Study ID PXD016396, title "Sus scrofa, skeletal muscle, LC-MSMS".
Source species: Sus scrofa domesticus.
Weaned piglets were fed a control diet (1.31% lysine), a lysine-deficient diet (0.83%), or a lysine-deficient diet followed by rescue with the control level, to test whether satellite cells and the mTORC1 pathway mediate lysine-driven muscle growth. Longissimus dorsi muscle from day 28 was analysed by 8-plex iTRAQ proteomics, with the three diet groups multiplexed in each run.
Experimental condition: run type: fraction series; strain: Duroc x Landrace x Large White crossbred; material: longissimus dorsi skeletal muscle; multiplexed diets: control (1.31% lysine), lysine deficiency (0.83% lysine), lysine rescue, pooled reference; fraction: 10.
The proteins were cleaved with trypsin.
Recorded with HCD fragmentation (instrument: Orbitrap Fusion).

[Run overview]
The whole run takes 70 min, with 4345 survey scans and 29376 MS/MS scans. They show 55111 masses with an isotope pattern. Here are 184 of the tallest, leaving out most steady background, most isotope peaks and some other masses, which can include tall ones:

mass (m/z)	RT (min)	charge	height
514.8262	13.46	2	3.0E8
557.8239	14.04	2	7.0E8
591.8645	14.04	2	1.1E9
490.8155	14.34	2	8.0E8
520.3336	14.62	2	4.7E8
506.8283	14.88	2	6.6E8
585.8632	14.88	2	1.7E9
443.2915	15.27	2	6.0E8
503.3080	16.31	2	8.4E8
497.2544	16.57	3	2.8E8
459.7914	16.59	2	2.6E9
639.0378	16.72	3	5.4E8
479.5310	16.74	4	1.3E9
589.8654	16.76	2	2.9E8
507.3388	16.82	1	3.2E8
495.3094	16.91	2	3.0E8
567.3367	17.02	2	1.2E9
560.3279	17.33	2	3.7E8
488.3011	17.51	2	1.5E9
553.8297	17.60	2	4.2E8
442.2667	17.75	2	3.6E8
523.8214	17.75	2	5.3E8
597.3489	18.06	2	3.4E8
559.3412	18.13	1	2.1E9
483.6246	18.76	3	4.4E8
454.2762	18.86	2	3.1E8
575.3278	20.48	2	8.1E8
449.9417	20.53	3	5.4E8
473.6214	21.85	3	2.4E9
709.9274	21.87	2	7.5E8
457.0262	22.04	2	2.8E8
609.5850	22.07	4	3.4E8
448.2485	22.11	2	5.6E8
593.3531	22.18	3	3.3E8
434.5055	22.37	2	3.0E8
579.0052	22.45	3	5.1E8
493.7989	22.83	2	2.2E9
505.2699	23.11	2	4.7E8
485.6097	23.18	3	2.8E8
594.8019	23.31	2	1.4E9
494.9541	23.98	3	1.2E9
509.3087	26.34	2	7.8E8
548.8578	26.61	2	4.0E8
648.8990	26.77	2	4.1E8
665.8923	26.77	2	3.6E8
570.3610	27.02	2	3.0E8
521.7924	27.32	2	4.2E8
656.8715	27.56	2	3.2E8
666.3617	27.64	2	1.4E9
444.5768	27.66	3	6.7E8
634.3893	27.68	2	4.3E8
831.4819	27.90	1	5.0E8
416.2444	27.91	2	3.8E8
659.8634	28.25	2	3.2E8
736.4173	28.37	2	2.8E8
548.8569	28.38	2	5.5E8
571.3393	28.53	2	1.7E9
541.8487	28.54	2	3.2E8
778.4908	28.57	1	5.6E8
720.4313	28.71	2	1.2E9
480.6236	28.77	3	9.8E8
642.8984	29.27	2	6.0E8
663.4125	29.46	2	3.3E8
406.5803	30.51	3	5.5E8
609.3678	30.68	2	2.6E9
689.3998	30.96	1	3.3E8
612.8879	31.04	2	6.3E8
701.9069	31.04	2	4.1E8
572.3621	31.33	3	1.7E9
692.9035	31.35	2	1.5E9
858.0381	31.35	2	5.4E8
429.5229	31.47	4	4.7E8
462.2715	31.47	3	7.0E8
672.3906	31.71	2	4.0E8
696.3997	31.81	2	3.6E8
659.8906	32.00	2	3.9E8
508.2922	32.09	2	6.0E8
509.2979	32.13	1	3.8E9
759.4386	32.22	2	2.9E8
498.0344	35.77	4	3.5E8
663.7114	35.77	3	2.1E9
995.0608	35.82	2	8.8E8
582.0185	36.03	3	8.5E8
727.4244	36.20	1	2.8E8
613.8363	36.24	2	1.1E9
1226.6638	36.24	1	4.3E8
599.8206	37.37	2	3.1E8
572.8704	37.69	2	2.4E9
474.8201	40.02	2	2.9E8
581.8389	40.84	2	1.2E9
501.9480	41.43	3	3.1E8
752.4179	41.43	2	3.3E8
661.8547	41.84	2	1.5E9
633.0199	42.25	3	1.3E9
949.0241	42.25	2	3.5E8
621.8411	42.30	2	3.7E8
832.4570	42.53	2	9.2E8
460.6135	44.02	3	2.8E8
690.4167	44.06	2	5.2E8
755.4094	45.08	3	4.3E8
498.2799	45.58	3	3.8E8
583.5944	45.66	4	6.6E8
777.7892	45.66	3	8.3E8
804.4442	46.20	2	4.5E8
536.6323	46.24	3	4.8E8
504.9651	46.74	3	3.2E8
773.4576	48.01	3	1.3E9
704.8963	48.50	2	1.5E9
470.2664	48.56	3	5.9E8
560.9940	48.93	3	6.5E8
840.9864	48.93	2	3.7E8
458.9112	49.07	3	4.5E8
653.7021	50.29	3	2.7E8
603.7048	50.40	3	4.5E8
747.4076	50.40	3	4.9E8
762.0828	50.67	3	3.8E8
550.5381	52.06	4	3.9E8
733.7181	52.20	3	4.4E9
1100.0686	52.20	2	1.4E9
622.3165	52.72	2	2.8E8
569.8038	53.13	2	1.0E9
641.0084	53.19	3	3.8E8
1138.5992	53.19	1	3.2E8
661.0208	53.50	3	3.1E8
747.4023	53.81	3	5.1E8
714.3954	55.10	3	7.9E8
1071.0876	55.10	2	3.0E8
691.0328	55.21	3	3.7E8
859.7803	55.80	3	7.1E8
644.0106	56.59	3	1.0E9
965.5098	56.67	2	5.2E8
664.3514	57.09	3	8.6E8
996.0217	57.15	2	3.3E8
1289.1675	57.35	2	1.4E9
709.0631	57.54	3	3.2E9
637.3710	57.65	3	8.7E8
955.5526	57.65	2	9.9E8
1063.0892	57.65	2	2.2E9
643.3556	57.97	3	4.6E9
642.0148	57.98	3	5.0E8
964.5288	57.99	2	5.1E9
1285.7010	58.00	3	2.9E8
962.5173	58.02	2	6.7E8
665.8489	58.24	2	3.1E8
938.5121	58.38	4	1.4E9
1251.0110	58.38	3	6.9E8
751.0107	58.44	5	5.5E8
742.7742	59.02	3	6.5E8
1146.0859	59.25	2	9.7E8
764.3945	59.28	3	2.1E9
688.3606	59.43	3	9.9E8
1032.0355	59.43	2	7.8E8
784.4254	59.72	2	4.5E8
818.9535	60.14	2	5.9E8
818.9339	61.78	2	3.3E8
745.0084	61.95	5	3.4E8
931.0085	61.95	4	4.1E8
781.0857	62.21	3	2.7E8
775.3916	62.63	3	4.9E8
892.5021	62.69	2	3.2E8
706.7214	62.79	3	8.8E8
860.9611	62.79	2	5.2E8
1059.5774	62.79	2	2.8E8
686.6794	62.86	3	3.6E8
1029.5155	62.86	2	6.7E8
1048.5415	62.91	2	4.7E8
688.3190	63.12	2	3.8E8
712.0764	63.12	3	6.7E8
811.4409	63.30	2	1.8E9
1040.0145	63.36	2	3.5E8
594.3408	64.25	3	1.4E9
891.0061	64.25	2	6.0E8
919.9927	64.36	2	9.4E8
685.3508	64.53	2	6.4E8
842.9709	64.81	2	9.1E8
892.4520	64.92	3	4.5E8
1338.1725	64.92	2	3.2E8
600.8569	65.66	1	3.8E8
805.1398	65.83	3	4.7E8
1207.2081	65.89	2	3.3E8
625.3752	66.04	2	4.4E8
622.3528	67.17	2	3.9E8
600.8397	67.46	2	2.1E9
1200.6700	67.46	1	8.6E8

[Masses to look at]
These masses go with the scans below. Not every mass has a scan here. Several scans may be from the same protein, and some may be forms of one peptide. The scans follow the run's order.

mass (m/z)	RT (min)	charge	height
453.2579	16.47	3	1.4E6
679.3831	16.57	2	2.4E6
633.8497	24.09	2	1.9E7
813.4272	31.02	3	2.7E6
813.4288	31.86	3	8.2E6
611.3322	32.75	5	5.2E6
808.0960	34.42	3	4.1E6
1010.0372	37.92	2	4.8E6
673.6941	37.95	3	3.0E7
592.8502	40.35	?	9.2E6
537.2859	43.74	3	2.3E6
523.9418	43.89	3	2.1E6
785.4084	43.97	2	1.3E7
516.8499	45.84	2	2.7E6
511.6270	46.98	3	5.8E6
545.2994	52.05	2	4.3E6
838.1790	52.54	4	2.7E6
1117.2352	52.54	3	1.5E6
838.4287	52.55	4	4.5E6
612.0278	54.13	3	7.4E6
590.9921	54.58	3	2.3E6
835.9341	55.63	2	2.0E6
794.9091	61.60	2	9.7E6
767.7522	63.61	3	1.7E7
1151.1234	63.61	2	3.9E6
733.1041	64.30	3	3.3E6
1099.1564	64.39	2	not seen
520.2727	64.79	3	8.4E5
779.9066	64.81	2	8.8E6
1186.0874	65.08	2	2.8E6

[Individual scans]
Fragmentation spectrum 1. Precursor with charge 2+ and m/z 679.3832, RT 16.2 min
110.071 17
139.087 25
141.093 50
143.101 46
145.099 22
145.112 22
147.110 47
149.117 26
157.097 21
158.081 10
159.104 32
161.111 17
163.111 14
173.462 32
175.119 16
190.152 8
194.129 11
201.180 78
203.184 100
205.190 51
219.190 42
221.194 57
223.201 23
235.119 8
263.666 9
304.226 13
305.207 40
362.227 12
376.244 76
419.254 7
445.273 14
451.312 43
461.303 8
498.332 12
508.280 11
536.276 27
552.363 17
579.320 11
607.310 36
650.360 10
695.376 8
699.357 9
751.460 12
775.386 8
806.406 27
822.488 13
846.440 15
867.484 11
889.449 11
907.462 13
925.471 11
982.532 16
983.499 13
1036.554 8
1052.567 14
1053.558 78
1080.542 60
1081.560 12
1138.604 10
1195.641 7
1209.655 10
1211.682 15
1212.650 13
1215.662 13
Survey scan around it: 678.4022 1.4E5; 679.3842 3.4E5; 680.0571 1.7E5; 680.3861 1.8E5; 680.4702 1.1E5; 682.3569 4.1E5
Explained peaks: 451.312 y1, 552.363 y2, 751.460 y4, 822.488 y5, 982.532 y6, 376.244 b1, 536.276 b2, 607.310 b3, 806.406 b5, 907.462 b6, 889.449 b6-H2O, 508.280 a2, 579.320 a3, 305.207 whole tag
Leading candidate: (itraq8)-AC(cam)AAQTK(itraq8) [98%]
Protein: 26S proteasome regulatory subunit 6A (PSMC3, A0A8D1K0X0)

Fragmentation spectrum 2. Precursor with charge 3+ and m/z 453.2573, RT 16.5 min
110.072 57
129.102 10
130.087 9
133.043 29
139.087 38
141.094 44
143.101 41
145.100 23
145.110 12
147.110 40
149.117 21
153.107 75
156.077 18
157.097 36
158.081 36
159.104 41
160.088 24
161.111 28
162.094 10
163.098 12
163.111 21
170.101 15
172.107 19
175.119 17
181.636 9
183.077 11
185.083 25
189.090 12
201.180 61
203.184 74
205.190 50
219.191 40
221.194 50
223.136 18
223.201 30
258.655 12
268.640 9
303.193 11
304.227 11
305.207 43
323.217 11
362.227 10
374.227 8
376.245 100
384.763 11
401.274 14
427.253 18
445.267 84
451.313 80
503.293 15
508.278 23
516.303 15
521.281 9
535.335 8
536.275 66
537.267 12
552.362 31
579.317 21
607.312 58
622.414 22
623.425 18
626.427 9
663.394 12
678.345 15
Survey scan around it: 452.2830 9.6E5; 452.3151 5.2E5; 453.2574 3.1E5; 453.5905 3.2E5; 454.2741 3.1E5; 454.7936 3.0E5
Same neutral mass as scan 1, in a different charge state and at about the same time. Recurring here: that scan's b1, b2, b3, y1 and y2.
Explained peaks: 451.313 y1, 552.362 y2, 376.245 b1, 536.275 b2, 607.312 b3, 678.345 b4, 535.335 y2-NH3, 663.394 y3-NH3, 508.278 a2, 579.317 a3, 133.043 imm C(cam), 305.207 whole tag
Leading candidate: (itraq8)-AC(cam)AAQTK(itraq8) [99%]
Protein: 26S proteasome regulatory subunit 6A (PSMC3, A0A8D1K0X0)

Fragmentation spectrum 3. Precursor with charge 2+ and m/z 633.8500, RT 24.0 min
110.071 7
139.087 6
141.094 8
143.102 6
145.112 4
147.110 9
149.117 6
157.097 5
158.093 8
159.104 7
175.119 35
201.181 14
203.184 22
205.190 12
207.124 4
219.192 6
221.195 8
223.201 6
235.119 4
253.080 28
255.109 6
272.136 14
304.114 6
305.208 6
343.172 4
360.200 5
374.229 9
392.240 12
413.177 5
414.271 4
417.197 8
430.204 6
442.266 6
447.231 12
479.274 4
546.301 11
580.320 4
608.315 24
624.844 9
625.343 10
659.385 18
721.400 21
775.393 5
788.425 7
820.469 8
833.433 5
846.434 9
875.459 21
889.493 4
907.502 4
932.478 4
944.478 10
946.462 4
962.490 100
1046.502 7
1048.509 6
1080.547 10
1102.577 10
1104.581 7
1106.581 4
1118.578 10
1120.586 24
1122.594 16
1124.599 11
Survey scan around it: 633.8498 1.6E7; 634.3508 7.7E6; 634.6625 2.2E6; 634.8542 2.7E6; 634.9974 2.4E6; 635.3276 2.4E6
Explained peaks: 175.119 y1, 360.200 y3, 447.231 y4, 546.301 y5, 659.385 y6, 788.425 y7, 875.459 y8, 392.240 b1, 479.274 b2, 608.315 b3, 721.400 b4, 820.469 b5, 907.502 b6, 158.093 y1-NH3, 272.136 y2-NH3, 343.172 y3-NH3, 430.204 y4-NH3, 889.493 b6-H2O, 580.320 a3, 624.844 precursor-H2O++, 625.343 precursor-NH3++
Leading candidate: (itraq8)-SSELVSANR [99%]
Protein: Antithrombin-III (A0A8D1U2U1)

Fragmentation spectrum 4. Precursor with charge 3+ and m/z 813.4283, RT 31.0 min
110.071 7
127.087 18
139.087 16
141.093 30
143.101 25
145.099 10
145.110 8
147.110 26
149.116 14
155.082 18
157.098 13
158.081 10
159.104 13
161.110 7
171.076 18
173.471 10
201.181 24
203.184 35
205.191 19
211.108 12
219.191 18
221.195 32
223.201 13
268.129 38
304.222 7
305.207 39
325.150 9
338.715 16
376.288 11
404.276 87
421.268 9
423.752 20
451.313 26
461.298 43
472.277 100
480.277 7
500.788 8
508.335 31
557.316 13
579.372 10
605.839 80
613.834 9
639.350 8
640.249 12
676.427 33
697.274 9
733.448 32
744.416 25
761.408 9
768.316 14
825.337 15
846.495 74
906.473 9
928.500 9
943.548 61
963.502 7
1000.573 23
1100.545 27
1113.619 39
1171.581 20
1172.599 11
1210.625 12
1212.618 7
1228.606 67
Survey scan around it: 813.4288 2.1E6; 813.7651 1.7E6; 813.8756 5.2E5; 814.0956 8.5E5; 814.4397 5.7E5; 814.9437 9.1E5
Explained peaks: 451.313 y1, 508.335 y2, 579.372 y3, 676.427 y4, 338.715 y4++, 733.448 y5, 846.495 y6, 423.752 y6++, 744.416 b5, 1171.581 b9, 1228.606 b10, 268.129 internal GPP(ox), 325.150 internal GPP(ox)G
Leading candidate: (itraq8)-GDIGPC(cam)GPP(ox)GPPGIP(ox)GPAGK(itraq8) [35%]
Protein: Pulmonary surfactant-associated protein D (SFTPD, Q9N1X4), if the peptide is right

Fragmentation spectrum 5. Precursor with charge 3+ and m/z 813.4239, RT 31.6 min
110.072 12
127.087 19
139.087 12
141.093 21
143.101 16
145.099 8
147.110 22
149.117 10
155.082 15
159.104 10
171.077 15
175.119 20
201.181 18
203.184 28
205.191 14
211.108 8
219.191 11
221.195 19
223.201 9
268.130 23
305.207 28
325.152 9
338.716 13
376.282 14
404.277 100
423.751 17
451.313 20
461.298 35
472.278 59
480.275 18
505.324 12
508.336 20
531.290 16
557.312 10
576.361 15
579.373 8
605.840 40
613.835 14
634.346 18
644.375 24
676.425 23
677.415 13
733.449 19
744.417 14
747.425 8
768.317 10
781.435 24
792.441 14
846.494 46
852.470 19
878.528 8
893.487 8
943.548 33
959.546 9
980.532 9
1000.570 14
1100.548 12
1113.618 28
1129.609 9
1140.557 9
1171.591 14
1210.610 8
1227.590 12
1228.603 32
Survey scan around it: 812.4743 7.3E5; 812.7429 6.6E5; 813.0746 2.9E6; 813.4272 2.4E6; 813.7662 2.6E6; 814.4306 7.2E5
Explained peaks: 451.313 y1, 508.336 y2, 579.373 y3, 676.425 y4, 338.716 y4++, 733.449 y5, 846.494 y6, 423.751 y6++, 744.417 b5
Leading candidate: (itraq8)-GDIGPC(cam)GPP(ox)GPPGIP(ox)GPAGK(itraq8) [30%] or (itraq8)-GDIGPC(cam)GPPGPP(ox)GIP(ox)GPAGK(itraq8) [5%]
Protein: Pulmonary surfactant-associated protein D (SFTPD, Q9N1X4), if the peptide is right

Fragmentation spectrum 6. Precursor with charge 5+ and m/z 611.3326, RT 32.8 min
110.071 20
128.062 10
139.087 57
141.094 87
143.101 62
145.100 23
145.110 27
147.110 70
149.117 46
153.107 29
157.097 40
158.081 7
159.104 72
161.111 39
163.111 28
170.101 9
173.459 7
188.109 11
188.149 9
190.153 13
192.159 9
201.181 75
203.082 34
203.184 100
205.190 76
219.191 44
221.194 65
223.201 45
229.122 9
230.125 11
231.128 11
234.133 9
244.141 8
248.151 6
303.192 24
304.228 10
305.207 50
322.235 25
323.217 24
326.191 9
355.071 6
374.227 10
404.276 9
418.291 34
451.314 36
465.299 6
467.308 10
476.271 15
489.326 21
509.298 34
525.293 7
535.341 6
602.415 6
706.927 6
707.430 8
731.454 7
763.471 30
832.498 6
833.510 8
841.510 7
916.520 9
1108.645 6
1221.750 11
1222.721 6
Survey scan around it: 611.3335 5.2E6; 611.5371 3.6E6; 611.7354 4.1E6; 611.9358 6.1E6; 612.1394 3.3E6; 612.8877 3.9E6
Explained peaks: no ion series assigned
Leading candidate: no peptide assigned

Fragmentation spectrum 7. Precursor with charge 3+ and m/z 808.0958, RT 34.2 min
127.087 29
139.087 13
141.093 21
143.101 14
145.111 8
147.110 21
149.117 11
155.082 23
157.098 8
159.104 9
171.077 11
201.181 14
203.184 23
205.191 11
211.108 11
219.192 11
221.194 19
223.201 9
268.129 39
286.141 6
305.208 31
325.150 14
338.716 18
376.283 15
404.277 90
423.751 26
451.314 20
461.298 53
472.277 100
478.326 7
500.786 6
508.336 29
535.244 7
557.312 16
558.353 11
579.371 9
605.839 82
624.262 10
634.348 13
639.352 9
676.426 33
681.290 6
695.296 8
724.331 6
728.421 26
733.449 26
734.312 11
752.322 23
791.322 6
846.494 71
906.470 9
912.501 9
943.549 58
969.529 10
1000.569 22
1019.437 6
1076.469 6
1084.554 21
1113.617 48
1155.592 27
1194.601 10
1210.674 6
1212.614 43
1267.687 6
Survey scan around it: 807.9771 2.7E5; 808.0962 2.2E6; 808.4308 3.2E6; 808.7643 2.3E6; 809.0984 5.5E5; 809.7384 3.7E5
Explained peaks: 451.314 y1, 508.336 y2, 579.371 y3, 676.426 y4, 338.716 y4++, 733.449 y5, 846.494 y6, 423.751 y6++, 1155.592 b9, 1212.614 b10, 1194.601 b10-H2O, 268.129 internal P(ox)GP, 286.141 internal DIG
Leading candidate: (itraq8)-GDIGPC(cam)GPPGPPGIP(ox)GPAGK(itraq8) [40%]
Protein: Pulmonary surfactant-associated protein D (SFTPD, Q9N1X4), if the peptide is right

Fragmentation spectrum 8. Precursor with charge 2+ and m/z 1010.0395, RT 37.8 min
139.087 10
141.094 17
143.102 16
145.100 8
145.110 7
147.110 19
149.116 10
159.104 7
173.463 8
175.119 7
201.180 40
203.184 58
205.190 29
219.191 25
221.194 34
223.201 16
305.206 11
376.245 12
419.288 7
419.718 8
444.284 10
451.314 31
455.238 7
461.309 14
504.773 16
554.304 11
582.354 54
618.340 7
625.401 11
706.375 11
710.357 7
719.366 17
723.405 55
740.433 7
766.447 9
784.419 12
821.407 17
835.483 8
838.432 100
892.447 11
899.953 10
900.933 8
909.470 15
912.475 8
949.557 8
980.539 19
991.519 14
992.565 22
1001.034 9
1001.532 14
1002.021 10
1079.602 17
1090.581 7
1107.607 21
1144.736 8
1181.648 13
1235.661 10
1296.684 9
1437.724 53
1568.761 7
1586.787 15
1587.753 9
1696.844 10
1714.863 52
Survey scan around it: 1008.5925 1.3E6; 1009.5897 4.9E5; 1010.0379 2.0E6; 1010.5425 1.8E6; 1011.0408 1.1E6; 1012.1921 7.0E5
Explained peaks: 451.314 y1, 582.354 y2, 784.419 y4, 912.475 y5, 1181.648 y8, 1296.684 y9, 461.309 b1, 723.405 b3, 838.432 b4, 909.470 b5, 504.773 b6++, 1107.607 b7, 554.304 b7++, 1235.661 b8, 618.340 b8++, 1437.724 b10, 719.366 b10++, 1568.761 b11, 706.375 b3-NH3, 821.407 b4-NH3, 892.447 b5-NH3, 991.519 b6-NH3, 1090.581 b7-NH3, 710.357 b10-H2O++, 1001.034 precursor-H2O++, 1001.532 precursor-NH3++
Leading candidate: (itraq8)-RFDDAVVQSDMK(itraq8) [99%]
Protein: Heat shock cognate 71 kDa protein isoform X1 (A0A480ECX1)

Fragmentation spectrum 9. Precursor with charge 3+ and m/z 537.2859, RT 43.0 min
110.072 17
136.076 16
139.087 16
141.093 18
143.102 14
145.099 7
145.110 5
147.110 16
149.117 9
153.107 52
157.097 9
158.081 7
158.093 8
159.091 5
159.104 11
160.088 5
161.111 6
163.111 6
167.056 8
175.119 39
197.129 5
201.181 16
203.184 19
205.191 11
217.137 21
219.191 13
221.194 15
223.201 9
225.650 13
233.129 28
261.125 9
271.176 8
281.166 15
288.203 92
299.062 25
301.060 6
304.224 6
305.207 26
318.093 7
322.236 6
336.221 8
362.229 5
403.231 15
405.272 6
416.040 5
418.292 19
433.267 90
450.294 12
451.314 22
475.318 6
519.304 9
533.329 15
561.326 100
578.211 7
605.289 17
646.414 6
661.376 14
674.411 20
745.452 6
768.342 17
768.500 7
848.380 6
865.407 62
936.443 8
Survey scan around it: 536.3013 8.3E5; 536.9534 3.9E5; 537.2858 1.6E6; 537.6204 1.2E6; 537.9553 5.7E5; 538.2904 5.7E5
Explained peaks: 175.119 y1, 288.203 y2, 403.231 y3, 605.289 y5, 865.407 y7, 936.443 y8, 433.267 b1, 561.326 b2, 674.411 b3, 745.452 b4, 158.093 y1-NH3, 271.176 y2-NH3, 848.380 y7-NH3, 405.272 a1, 646.414 a3, 233.129 internal PY-CO, 261.125 internal PY, 318.093 internal SDD, 578.211 internal PYSDD, 136.076 imm Y
Leading candidate: (itraq8)-QQLAPYSDDLR [99%]
Protein: Apolipoprotein A-I (A0A4X1T1F8)

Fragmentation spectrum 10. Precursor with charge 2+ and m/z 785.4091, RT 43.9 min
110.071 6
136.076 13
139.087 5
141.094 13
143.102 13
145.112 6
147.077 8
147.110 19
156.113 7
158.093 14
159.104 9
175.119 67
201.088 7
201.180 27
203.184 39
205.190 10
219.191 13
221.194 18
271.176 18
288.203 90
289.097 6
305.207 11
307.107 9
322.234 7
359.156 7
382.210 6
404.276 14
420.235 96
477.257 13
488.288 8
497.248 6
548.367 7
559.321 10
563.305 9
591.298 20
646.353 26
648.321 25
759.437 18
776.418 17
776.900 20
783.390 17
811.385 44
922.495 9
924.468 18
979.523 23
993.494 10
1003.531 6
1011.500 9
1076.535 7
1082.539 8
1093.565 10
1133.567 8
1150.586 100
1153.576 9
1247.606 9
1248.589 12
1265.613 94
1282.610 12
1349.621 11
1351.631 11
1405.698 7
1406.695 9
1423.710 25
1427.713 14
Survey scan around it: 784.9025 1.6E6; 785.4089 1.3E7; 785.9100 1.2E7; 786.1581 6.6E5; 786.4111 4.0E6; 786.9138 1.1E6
Explained peaks: 175.119 y1, 288.203 y2, 488.288 y4, 559.321 y5, 646.353 y6, 759.437 y7, 922.495 y8, 979.523 y9, 1093.565 y10, 1150.586 y11, 420.235 b1, 477.257 b2, 591.298 b3, 648.321 b4, 811.385 b5, 924.468 b6, 1011.500 b7, 1082.539 b8, 1153.576 b9, 1282.610 b10, 158.093 y1-NH3, 271.176 y2-NH3, 1076.535 y10-NH3, 1133.567 y11-NH3, 993.494 b7-H2O, 1265.613 b10-NH3, 563.305 a3, 783.390 a5, 776.418 precursor-H2O++, 776.900 precursor-NH3++, 201.088 internal AE, 359.156 internal SAAE, 136.076 imm Y
Leading candidate: (itraq8)-DGNGYISAAELR [99%]
Protein: Calmodulin 3 (CALM3, A0A8W4FCR3)

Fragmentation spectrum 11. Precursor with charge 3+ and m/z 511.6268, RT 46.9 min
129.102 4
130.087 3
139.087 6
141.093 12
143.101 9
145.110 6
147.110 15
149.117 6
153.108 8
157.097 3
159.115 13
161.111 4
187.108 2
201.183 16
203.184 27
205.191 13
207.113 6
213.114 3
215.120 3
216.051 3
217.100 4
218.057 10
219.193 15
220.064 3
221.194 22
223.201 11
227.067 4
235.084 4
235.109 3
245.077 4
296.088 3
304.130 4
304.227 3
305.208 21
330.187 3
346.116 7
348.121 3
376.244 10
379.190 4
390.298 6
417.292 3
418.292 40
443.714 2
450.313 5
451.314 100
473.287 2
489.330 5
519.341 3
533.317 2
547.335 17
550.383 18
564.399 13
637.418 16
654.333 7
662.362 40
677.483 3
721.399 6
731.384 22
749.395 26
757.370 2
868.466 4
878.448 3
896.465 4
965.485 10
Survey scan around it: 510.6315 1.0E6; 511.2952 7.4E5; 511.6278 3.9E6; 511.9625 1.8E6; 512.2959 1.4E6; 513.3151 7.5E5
Explained peaks: 451.314 y1, 550.383 y2, 637.418 y3, 418.292 b1, 547.335 b2, 662.362 b3, 749.395 b4, 896.465 b5, 731.384 b4-H2O, 878.448 b5-H2O, 965.485 b6-H2O, 390.298 a1, 519.341 a2, 721.399 a4, 868.466 a5, 187.108 internal SV, 227.067 internal ED-H2O, 245.077 internal ED
Leading candidate: (itraq8)-IEDSFSVK(itraq8) [99%]
Protein: Antithrombin-III (A0A8D1U2U1)

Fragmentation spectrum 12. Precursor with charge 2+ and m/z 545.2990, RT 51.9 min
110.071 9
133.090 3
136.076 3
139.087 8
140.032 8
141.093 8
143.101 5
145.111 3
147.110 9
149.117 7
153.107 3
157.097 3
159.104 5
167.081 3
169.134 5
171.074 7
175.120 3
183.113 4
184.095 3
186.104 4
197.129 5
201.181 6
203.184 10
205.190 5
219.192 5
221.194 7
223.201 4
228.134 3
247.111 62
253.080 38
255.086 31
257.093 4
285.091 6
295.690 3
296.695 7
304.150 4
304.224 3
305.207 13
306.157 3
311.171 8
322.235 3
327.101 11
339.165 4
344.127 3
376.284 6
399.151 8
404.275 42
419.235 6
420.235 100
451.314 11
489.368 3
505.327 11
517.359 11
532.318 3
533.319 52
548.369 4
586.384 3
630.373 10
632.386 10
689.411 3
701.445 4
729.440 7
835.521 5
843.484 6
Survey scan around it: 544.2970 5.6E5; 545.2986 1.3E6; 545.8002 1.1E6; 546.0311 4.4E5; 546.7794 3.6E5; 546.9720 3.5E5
Explained peaks: 247.111 y2, 420.235 b1, 533.319 b2, 630.373 b3, 729.440 b4, 843.484 b5, 344.127 y3-NH3, 505.327 a2, 701.445 a4, 311.171 internal PVN
Leading candidate: (itraq8)-DIPVNPM [95%]
Protein: Antithrombin-III (A0A8D1U2U1)

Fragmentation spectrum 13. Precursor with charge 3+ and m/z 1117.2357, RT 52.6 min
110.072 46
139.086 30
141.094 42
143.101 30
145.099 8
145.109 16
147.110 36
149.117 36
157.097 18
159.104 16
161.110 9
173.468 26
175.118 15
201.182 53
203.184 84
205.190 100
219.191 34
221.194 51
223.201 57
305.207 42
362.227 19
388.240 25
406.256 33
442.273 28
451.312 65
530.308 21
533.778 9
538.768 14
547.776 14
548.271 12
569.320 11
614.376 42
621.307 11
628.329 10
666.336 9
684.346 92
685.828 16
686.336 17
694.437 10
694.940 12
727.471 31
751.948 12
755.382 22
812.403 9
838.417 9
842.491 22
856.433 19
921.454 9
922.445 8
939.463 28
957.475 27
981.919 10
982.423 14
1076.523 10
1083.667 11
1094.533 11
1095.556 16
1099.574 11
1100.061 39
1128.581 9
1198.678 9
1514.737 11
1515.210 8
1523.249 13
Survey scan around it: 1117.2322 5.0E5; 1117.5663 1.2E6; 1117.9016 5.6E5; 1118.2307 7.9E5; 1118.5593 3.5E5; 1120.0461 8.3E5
Explained peaks: 451.312 y1, 614.376 y2, 727.471 y3, 842.491 y4, 694.437 y6++, 751.948 y7++, 1128.581 y13++, 406.256 b1, 569.320 b2, 684.346 b3, 755.382 b4, 856.433 b5, 957.475 b6, 1094.533 b7, 547.776 b7++, 621.307 b8++, 685.828 b9++, 981.919 b14++, 666.336 b3-H2O, 838.417 b5-H2O, 939.463 b6-H2O, 1076.523 b7-H2O, 538.768 b7-H2O++, 110.072 imm H, 694.940 y6++ isotope, 982.423 b14++ isotope
Leading candidate: (itraq8)-TYDATTHFETTC(cam)DDIK(itraq8)DIYK(itraq8) [99%]
Protein: Rab GDP dissociation inhibitor (A0A4X1T7D4)

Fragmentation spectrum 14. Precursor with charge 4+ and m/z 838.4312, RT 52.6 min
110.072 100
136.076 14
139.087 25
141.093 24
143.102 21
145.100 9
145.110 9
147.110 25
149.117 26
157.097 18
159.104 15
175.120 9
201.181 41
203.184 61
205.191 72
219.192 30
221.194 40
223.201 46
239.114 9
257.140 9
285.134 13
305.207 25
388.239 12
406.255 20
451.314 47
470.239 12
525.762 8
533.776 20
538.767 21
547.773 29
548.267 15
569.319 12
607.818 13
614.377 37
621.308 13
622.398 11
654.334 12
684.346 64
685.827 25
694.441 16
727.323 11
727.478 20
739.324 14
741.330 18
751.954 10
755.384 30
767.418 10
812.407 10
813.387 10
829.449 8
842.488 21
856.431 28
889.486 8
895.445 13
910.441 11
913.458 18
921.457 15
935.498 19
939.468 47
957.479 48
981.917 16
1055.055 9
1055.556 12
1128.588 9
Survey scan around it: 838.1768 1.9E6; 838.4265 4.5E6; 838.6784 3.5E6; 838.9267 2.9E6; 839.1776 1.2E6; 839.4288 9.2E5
Explained peaks: 451.314 y1, 614.377 y2, 842.488 y4, 694.441 y6++, 751.954 y7++, 889.486 y9++, 1055.055 y12++, 1128.588 y13++, 406.255 b1, 569.319 b2, 684.346 b3, 755.384 b4, 856.431 b5, 957.479 b6, 547.773 b7++, 621.308 b8++, 685.827 b9++, 981.917 b14++, 939.468 b6-H2O, 538.767 b7-H2O++, 239.114 internal TH, 257.140 internal HF-CO, 285.134 internal HF, 110.072 imm H, 136.076 imm Y, 1055.556 y12++ isotope
Leading candidate: (itraq8)-TYDATTHFETTC(cam)DDIK(itraq8)DIYK(itraq8) at M+1 [99%]
Protein: Rab GDP dissociation inhibitor (A0A4X1T7D4)

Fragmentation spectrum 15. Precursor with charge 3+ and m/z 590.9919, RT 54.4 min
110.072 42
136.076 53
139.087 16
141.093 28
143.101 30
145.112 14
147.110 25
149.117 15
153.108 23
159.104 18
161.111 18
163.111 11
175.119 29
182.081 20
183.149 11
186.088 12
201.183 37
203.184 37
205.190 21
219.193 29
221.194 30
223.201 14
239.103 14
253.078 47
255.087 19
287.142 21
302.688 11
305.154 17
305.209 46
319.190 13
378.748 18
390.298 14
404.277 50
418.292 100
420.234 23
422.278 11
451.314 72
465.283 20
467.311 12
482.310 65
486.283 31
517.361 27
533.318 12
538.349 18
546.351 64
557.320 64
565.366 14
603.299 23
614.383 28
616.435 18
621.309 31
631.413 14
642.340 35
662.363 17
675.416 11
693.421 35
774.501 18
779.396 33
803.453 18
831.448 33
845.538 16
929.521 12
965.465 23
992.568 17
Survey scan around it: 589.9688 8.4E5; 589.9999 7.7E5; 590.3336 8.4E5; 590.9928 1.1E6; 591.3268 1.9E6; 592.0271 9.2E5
Explained peaks: 175.119 y1, 482.310 y4, 642.340 y5, 779.396 y6, 965.465 y8, 418.292 b1, 546.351 b2, 693.421 b3, 992.568 b6, 465.283 y4-NH3, 675.416 b3-H2O, 390.298 a1, 110.072 imm H
Leading candidate: (itraq8)-LQFIADHC(cam)PPLR [99%]
Protein: COP9 signalosome complex subunit 1 (GPS1, A0A0B8RSV6)

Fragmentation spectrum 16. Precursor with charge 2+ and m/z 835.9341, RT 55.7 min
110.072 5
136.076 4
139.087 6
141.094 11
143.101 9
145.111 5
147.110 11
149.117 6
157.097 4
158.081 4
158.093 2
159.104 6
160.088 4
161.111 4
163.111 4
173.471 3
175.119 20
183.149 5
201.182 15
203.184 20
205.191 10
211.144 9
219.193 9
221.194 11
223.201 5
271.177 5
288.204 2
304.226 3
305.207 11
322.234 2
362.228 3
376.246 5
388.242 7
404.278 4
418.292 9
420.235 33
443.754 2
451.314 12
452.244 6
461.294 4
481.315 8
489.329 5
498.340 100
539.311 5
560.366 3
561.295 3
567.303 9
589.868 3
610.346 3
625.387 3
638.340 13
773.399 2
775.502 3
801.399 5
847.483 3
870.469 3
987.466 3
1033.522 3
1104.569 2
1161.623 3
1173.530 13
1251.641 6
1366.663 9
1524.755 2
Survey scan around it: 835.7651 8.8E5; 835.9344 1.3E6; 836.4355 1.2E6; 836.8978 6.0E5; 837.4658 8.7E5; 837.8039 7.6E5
Explained peaks: 175.119 y1, 288.204 y2, 498.340 y4, 870.469 y8, 1033.522 y9, 1104.569 y10, 1251.641 y11, 420.235 b1, 567.303 b2, 638.340 b3, 801.399 b4, 987.466 b6, 1173.530 b8, 158.093 y1-NH3, 271.177 y2-NH3, 481.315 y4-NH3, 539.311 a2, 610.346 a3, 183.149 internal PL-CO, 211.144 internal PL, 136.076 imm Y
Leading candidate: (itraq8)-DFAYGEADPLIR [99%]
Protein: Tubulin--tyrosine ligase-like protein 12 (A0A480VQ00)

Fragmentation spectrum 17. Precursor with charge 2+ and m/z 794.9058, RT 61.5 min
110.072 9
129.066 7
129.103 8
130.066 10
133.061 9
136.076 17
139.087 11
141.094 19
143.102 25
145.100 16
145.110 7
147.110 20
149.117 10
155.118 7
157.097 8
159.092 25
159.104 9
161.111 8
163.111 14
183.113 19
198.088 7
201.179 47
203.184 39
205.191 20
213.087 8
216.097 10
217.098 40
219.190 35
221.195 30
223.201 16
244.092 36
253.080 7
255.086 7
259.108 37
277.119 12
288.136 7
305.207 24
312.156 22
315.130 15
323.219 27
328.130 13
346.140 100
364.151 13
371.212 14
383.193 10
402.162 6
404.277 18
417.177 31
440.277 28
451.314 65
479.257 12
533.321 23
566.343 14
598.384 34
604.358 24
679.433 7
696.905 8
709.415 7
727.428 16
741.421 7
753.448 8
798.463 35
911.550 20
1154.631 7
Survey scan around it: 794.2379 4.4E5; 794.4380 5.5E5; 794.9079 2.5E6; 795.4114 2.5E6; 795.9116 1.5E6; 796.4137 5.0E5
Explained peaks: 451.314 y1, 598.384 y2, 727.428 y3, 798.463 y4, 911.550 y5, 1154.631 y7, 277.119 b2, 364.151 b3, 709.415 y3-H2O, 259.108 b2-H2O, 346.140 b3-H2O, 417.177 b4-H2O, 315.130 internal ADQ, 402.162 internal SADQ
Leading candidate: (ac)-SFSADQIAEFK(itraq8) [99%]
Protein: Myosin light chain 1/3, skeletal muscle isoform (A0A8D1VUV7)

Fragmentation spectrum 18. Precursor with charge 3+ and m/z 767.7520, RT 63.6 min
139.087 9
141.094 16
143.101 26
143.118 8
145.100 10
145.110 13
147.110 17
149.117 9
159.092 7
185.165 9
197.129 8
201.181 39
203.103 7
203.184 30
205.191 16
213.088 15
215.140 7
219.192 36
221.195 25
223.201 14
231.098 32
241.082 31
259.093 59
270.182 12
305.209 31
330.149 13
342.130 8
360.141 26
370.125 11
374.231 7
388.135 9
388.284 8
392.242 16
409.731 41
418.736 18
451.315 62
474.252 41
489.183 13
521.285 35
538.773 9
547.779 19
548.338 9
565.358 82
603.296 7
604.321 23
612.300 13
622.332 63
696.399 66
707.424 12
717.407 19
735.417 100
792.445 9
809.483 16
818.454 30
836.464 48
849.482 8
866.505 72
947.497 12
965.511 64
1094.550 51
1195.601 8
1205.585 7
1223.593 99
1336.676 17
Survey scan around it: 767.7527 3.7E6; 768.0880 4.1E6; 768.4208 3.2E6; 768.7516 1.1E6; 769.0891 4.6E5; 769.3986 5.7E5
Explained peaks: 451.315 y1, 565.358 y2, 696.399 y3, 809.483 y4, 866.505 y5, 392.242 b1, 521.285 b2, 622.332 b3, 735.417 b4, 836.464 b5, 965.511 b6, 1094.550 b7, 1223.593 b8, 1336.676 b9, 548.338 y2-NH3, 849.482 y5-NH3, 604.321 b3-H2O, 717.407 b4-H2O, 818.454 b5-H2O, 947.497 b6-H2O, 1205.585 b8-H2O, 707.424 a4, 1195.601 a8, 197.129 internal TI-H2O, 203.103 internal ET-CO, 213.088 internal ET-H2O, 215.140 internal TI, 231.098 internal ET, 241.082 internal EE-H2O, 259.093 internal EE, 270.182 internal LVG, 342.130 internal TEE-H2O, 360.141 internal TEE, 370.125 internal EEE-H2O, 388.135 internal EEE, 489.183 internal TEEE
Leading candidate: (itraq8)-SETITEEELVGLMNK(itraq8) [99%]
Protein: Carbonyl reductase (NADPH) (A0A481BPQ4)

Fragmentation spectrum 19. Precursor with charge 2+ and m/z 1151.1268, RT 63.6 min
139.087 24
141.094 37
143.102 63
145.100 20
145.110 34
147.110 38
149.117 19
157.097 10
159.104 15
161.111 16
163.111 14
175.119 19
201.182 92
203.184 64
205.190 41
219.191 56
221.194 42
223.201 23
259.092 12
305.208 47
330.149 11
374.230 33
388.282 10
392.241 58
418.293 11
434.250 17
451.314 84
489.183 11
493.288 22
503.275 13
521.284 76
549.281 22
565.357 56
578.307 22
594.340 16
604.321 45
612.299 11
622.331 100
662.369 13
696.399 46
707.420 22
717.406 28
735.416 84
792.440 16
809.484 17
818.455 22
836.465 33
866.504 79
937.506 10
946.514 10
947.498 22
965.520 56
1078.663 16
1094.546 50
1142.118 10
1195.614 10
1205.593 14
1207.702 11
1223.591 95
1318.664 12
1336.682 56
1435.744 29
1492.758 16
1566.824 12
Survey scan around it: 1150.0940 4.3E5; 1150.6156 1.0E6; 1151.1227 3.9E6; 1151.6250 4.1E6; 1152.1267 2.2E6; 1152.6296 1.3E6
The same neutral mass as scan 18, at another charge and at about the same time. Recurring here: that scan's b7, b8, b9, y1, y2, y3, y4 and y5.
Explained peaks: 451.314 y1, 565.357 y2, 696.399 y3, 809.484 y4, 866.504 y5, 1078.663 y7, 1207.702 y8, 1566.824 y11, 392.241 b1, 521.284 b2, 622.331 b3, 735.416 b4, 836.465 b5, 965.520 b6, 1094.546 b7, 1223.591 b8, 1336.682 b9, 1435.744 b10, 1492.758 b11, 946.514 y14-H2O++, 503.275 b2-H2O, 604.321 b3-H2O, 717.406 b4-H2O, 818.455 b5-H2O, 947.498 b6-H2O, 1205.593 b8-H2O, 1318.664 b9-H2O, 493.288 a2, 594.340 a3, 707.420 a4, 937.506 a6, 1142.118 precursor-H2O++, 157.097 internal VG, 259.092 internal EE, 489.183 internal TEEE
Leading candidate: (itraq8)-SETITEEELVGLMNK(itraq8) [99%]
Protein: Carbonyl reductase (NADPH) (A0A481BPQ4)

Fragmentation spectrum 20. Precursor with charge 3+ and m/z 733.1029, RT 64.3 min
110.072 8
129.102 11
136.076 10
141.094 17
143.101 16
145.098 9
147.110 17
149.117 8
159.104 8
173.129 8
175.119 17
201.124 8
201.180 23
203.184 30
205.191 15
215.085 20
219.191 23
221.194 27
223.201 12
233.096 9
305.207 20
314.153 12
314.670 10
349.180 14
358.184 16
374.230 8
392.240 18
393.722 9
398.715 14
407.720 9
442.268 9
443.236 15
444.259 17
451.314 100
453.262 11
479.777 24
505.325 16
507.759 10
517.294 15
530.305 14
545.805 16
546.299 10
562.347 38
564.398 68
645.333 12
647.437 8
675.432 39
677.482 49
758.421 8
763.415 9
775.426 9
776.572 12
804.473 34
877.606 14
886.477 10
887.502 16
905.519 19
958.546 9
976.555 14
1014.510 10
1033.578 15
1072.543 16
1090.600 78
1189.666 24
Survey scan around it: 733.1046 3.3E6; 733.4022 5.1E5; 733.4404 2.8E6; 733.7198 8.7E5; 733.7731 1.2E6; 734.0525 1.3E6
Explained peaks: 451.314 y1, 564.398 y2, 677.482 y3, 877.606 y5, 392.240 b1, 505.325 b2, 562.347 b3, 675.432 b4, 804.473 b5, 905.519 b6, 976.555 b7, 1033.578 b8, 1090.600 b9, 1189.666 b10, 887.502 b6-H2O, 958.546 b7-H2O, 647.437 a4, 173.129 internal TV-CO, 201.124 internal TV, 215.085 internal MT-H2O, 233.096 internal MT
Leading candidate: (itraq8)-SLGIETAGGVMTVLIK(itraq8) [75%] or (itraq8)-SLGLETAGGVMTVLIK(itraq8) [20%]
Protein: Heat shock cognate 71 kDa protein isoform X1 (A0A480ECX1)

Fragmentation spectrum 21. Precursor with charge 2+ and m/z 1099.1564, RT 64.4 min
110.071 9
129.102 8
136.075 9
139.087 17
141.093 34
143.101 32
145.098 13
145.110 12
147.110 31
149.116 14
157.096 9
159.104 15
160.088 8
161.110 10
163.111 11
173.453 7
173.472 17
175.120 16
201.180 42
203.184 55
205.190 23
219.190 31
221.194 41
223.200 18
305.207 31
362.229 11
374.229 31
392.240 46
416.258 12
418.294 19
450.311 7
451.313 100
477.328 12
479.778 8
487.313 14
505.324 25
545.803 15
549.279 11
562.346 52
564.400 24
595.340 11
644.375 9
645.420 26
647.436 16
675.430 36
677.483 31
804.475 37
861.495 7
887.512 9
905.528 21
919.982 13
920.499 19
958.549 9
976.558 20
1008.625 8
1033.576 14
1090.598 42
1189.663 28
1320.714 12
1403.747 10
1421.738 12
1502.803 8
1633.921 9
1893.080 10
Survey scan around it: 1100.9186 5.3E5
Explained peaks: 451.313 y1, 564.400 y2, 677.483 y3, 1008.625 y6, 392.240 b1, 505.324 b2, 562.346 b3, 675.430 b4, 804.475 b5, 905.528 b6, 976.558 b7, 1033.576 b8, 1090.598 b9, 1189.663 b10, 1320.714 b11, 1421.738 b12, 1633.921 b14, 487.313 b2-H2O, 887.512 b6-H2O, 958.549 b7-H2O, 1403.747 b12-H2O, 1502.803 b13-H2O, 477.328 a2, 647.436 a4, 129.102 internal GV-CO, 157.096 internal GV
Leading candidate: (itraq8)-SLGIETAGGVMTVLIK(itraq8) [75%] or (itraq8)-SLGLETAGGVMTVLIK(itraq8) [20%]
Protein: Heat shock cognate 71 kDa protein isoform X1 (A0A480ECX1)

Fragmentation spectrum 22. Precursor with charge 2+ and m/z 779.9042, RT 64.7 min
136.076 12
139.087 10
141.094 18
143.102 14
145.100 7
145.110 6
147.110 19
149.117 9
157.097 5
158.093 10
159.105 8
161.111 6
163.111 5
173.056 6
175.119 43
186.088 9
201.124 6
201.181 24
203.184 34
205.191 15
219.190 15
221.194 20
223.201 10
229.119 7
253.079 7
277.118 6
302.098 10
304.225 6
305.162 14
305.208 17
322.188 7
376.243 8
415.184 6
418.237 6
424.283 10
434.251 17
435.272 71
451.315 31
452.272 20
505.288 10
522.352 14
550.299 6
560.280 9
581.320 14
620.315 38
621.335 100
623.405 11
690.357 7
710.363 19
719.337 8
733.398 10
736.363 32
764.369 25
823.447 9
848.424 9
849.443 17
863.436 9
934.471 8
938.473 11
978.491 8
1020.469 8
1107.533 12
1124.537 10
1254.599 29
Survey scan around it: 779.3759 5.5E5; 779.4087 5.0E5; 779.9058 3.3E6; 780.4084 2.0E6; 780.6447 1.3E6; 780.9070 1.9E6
Explained peaks: 175.119 y1, 322.188 y2, 435.272 y3, 550.299 y4, 621.335 y5, 736.363 y6, 849.443 y7, 978.491 y8, 1107.533 y9, 581.320 b2, 710.363 b3, 823.447 b4, 938.473 b5, 1124.537 b7, 158.093 y1-NH3, 305.162 y2-NH3, 418.237 y3-NH3, 719.337 y6-NH3, 424.283 a1, 201.124 internal LN(deam)-CO, 229.119 internal LN(deam), 302.098 internal N(deam)AD, 415.184 internal LN(deam)AD
Leading candidate: (itraq8)-FEELN(deam)ADLFR [99%]
Protein: Heat shock cognate 71 kDa protein isoform X1 (A0A480ECX1)

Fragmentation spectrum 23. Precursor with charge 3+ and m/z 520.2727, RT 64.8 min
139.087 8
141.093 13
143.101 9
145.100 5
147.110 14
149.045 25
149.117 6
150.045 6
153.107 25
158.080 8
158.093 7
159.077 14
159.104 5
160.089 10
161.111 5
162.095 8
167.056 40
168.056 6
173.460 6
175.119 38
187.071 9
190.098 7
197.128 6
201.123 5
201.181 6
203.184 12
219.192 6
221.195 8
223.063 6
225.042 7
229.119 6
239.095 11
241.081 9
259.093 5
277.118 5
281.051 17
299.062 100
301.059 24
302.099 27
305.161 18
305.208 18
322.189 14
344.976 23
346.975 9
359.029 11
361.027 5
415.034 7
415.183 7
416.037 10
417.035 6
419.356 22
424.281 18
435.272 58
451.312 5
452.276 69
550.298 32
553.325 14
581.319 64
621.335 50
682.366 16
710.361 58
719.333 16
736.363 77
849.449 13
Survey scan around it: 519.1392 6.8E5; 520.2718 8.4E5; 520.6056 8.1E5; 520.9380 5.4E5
Same neutral mass as scan 22, in a different charge state and at about the same time. The peaks in common include that scan's b3, y1, y2, y3, y4, y5, y6 and y7.
Explained peaks: 175.119 y1, 322.189 y2, 435.272 y3, 550.298 y4, 621.335 y5, 736.363 y6, 849.449 y7, 452.276 b1, 581.319 b2, 710.361 b3, 158.093 y1-NH3, 305.161 y2-NH3, 719.333 y6-NH3, 424.281 a1, 553.325 a2, 682.366 a3, 159.077 internal N(deam)A-CO, 187.071 internal N(deam)A, 201.123 internal LN(deam)-CO, 229.119 internal LN(deam), 241.081 internal EE-H2O, 259.093 internal EE, 302.099 internal N(deam)AD, 415.183 internal LN(deam)AD
Leading candidate: (itraq8)-FEELN(deam)ADLFR [99%]
Protein: Heat shock cognate 71 kDa protein isoform X1 (A0A480ECX1)

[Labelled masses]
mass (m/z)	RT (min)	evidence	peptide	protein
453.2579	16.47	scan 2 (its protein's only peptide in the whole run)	(itraq8)-AC(cam)AAQTK(itraq8)	PSMC3 (rests on one peptide)
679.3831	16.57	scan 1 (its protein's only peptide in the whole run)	(itraq8)-AC(cam)AAQTK(itraq8)	PSMC3 (rests on one peptide)
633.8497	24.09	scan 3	(itraq8)-SSELVSANR	Antithrombin-III (A0A8D1U2U1)
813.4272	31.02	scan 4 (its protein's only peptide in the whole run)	(itraq8)-GDIGPC(cam)GPP(ox)GPPGIP(ox)GPAGK(itraq8) (only a guess)	SFTPD, if the peptide is right (rests on one peptide)
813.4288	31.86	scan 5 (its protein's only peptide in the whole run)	(itraq8)-GDIGPC(cam)GPP(ox)GPPGIP(ox)GPAGK(itraq8) (only a guess)	SFTPD, if the peptide is right (rests on one peptide)
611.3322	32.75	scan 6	unassigned	-
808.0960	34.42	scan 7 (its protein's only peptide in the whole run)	(itraq8)-GDIGPC(cam)GPPGPPGIP(ox)GPAGK(itraq8) (only a guess)	SFTPD, if the peptide is right (rests on one peptide)
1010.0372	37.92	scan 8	(itraq8)-RFDDAVVQSDMK(itraq8)	Heat shock cognate 71 kDa protein isoform X1 (A0A480ECX1)
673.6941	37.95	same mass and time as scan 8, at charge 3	(itraq8)-RFDDAVVQSDMK(itraq8)	Heat shock cognate 71 kDa protein isoform X1 (A0A480ECX1)
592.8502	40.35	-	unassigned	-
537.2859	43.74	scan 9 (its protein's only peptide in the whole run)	(itraq8)-QQLAPYSDDLR	Apolipoprotein A-I (A0A4X1T1F8) (rests on one peptide)
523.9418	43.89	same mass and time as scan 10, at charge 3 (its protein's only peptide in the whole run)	(itraq8)-DGNGYISAAELR	CALM3 (rests on one peptide)
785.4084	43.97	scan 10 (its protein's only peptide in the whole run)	(itraq8)-DGNGYISAAELR	CALM3 (rests on one peptide)
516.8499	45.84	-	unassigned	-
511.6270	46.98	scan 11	(itraq8)-IEDSFSVK(itraq8)	Antithrombin-III (A0A8D1U2U1)
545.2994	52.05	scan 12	(itraq8)-DIPVNPM	Antithrombin-III (A0A8D1U2U1)
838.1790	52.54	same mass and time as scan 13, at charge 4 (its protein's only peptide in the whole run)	(itraq8)-TYDATTHFETTC(cam)DDIK(itraq8)DIYK(itraq8)	Rab GDP dissociation inhibitor (A0A4X1T7D4) (rests on one peptide)
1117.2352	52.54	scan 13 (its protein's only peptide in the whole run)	(itraq8)-TYDATTHFETTC(cam)DDIK(itraq8)DIYK(itraq8)	Rab GDP dissociation inhibitor (A0A4X1T7D4) (rests on one peptide)
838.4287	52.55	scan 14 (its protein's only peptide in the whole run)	(itraq8)-TYDATTHFETTC(cam)DDIK(itraq8)DIYK(itraq8) at M+1	Rab GDP dissociation inhibitor (A0A4X1T7D4) (rests on one peptide)
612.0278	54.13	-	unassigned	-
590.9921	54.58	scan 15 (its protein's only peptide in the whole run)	(itraq8)-LQFIADHC(cam)PPLR	GPS1 (rests on one peptide)
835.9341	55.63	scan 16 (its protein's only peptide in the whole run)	(itraq8)-DFAYGEADPLIR	Tubulin--tyrosine ligase-like protein 12 (A0A480VQ00) (rests on one peptide)
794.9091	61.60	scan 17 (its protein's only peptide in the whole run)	(ac)-SFSADQIAEFK(itraq8)	Myosin light chain 1/3, skeletal muscle isoform (A0A8D1VUV7) (rests on one peptide)
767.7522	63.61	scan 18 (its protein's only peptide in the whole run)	(itraq8)-SETITEEELVGLMNK(itraq8)	Carbonyl reductase (NADPH) (A0A481BPQ4) (rests on one peptide)
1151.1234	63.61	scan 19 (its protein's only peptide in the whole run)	(itraq8)-SETITEEELVGLMNK(itraq8)	Carbonyl reductase (NADPH) (A0A481BPQ4) (rests on one peptide)
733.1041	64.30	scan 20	(itraq8)-SLGIETAGGVMTVLIK(itraq8) (I or L uncertain)	Heat shock cognate 71 kDa protein isoform X1 (A0A480ECX1)
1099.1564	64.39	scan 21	(itraq8)-SLGIETAGGVMTVLIK(itraq8) (I or L uncertain)	Heat shock cognate 71 kDa protein isoform X1 (A0A480ECX1)
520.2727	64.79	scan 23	(itraq8)-FEELN(deam)ADLFR	Heat shock cognate 71 kDa protein isoform X1 (A0A480ECX1)
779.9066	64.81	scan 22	(itraq8)-FEELN(deam)ADLFR	Heat shock cognate 71 kDa protein isoform X1 (A0A480ECX1)
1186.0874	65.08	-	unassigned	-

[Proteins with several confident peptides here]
- Scans 3, 11 and 12: 3 peptides of Antithrombin-III (A0A8D1U2U1). These scans cover residues 56-62, 179-187 and 367-374 of its 472 residues.
- Scans 8, 20, 21, 22 and 23: 3 peptides of Heat shock cognate 71 kDa protein isoform X1 (A0A480ECX1). These scans cover residues 77-88, 302-311 and 400-415 of its 646 residues.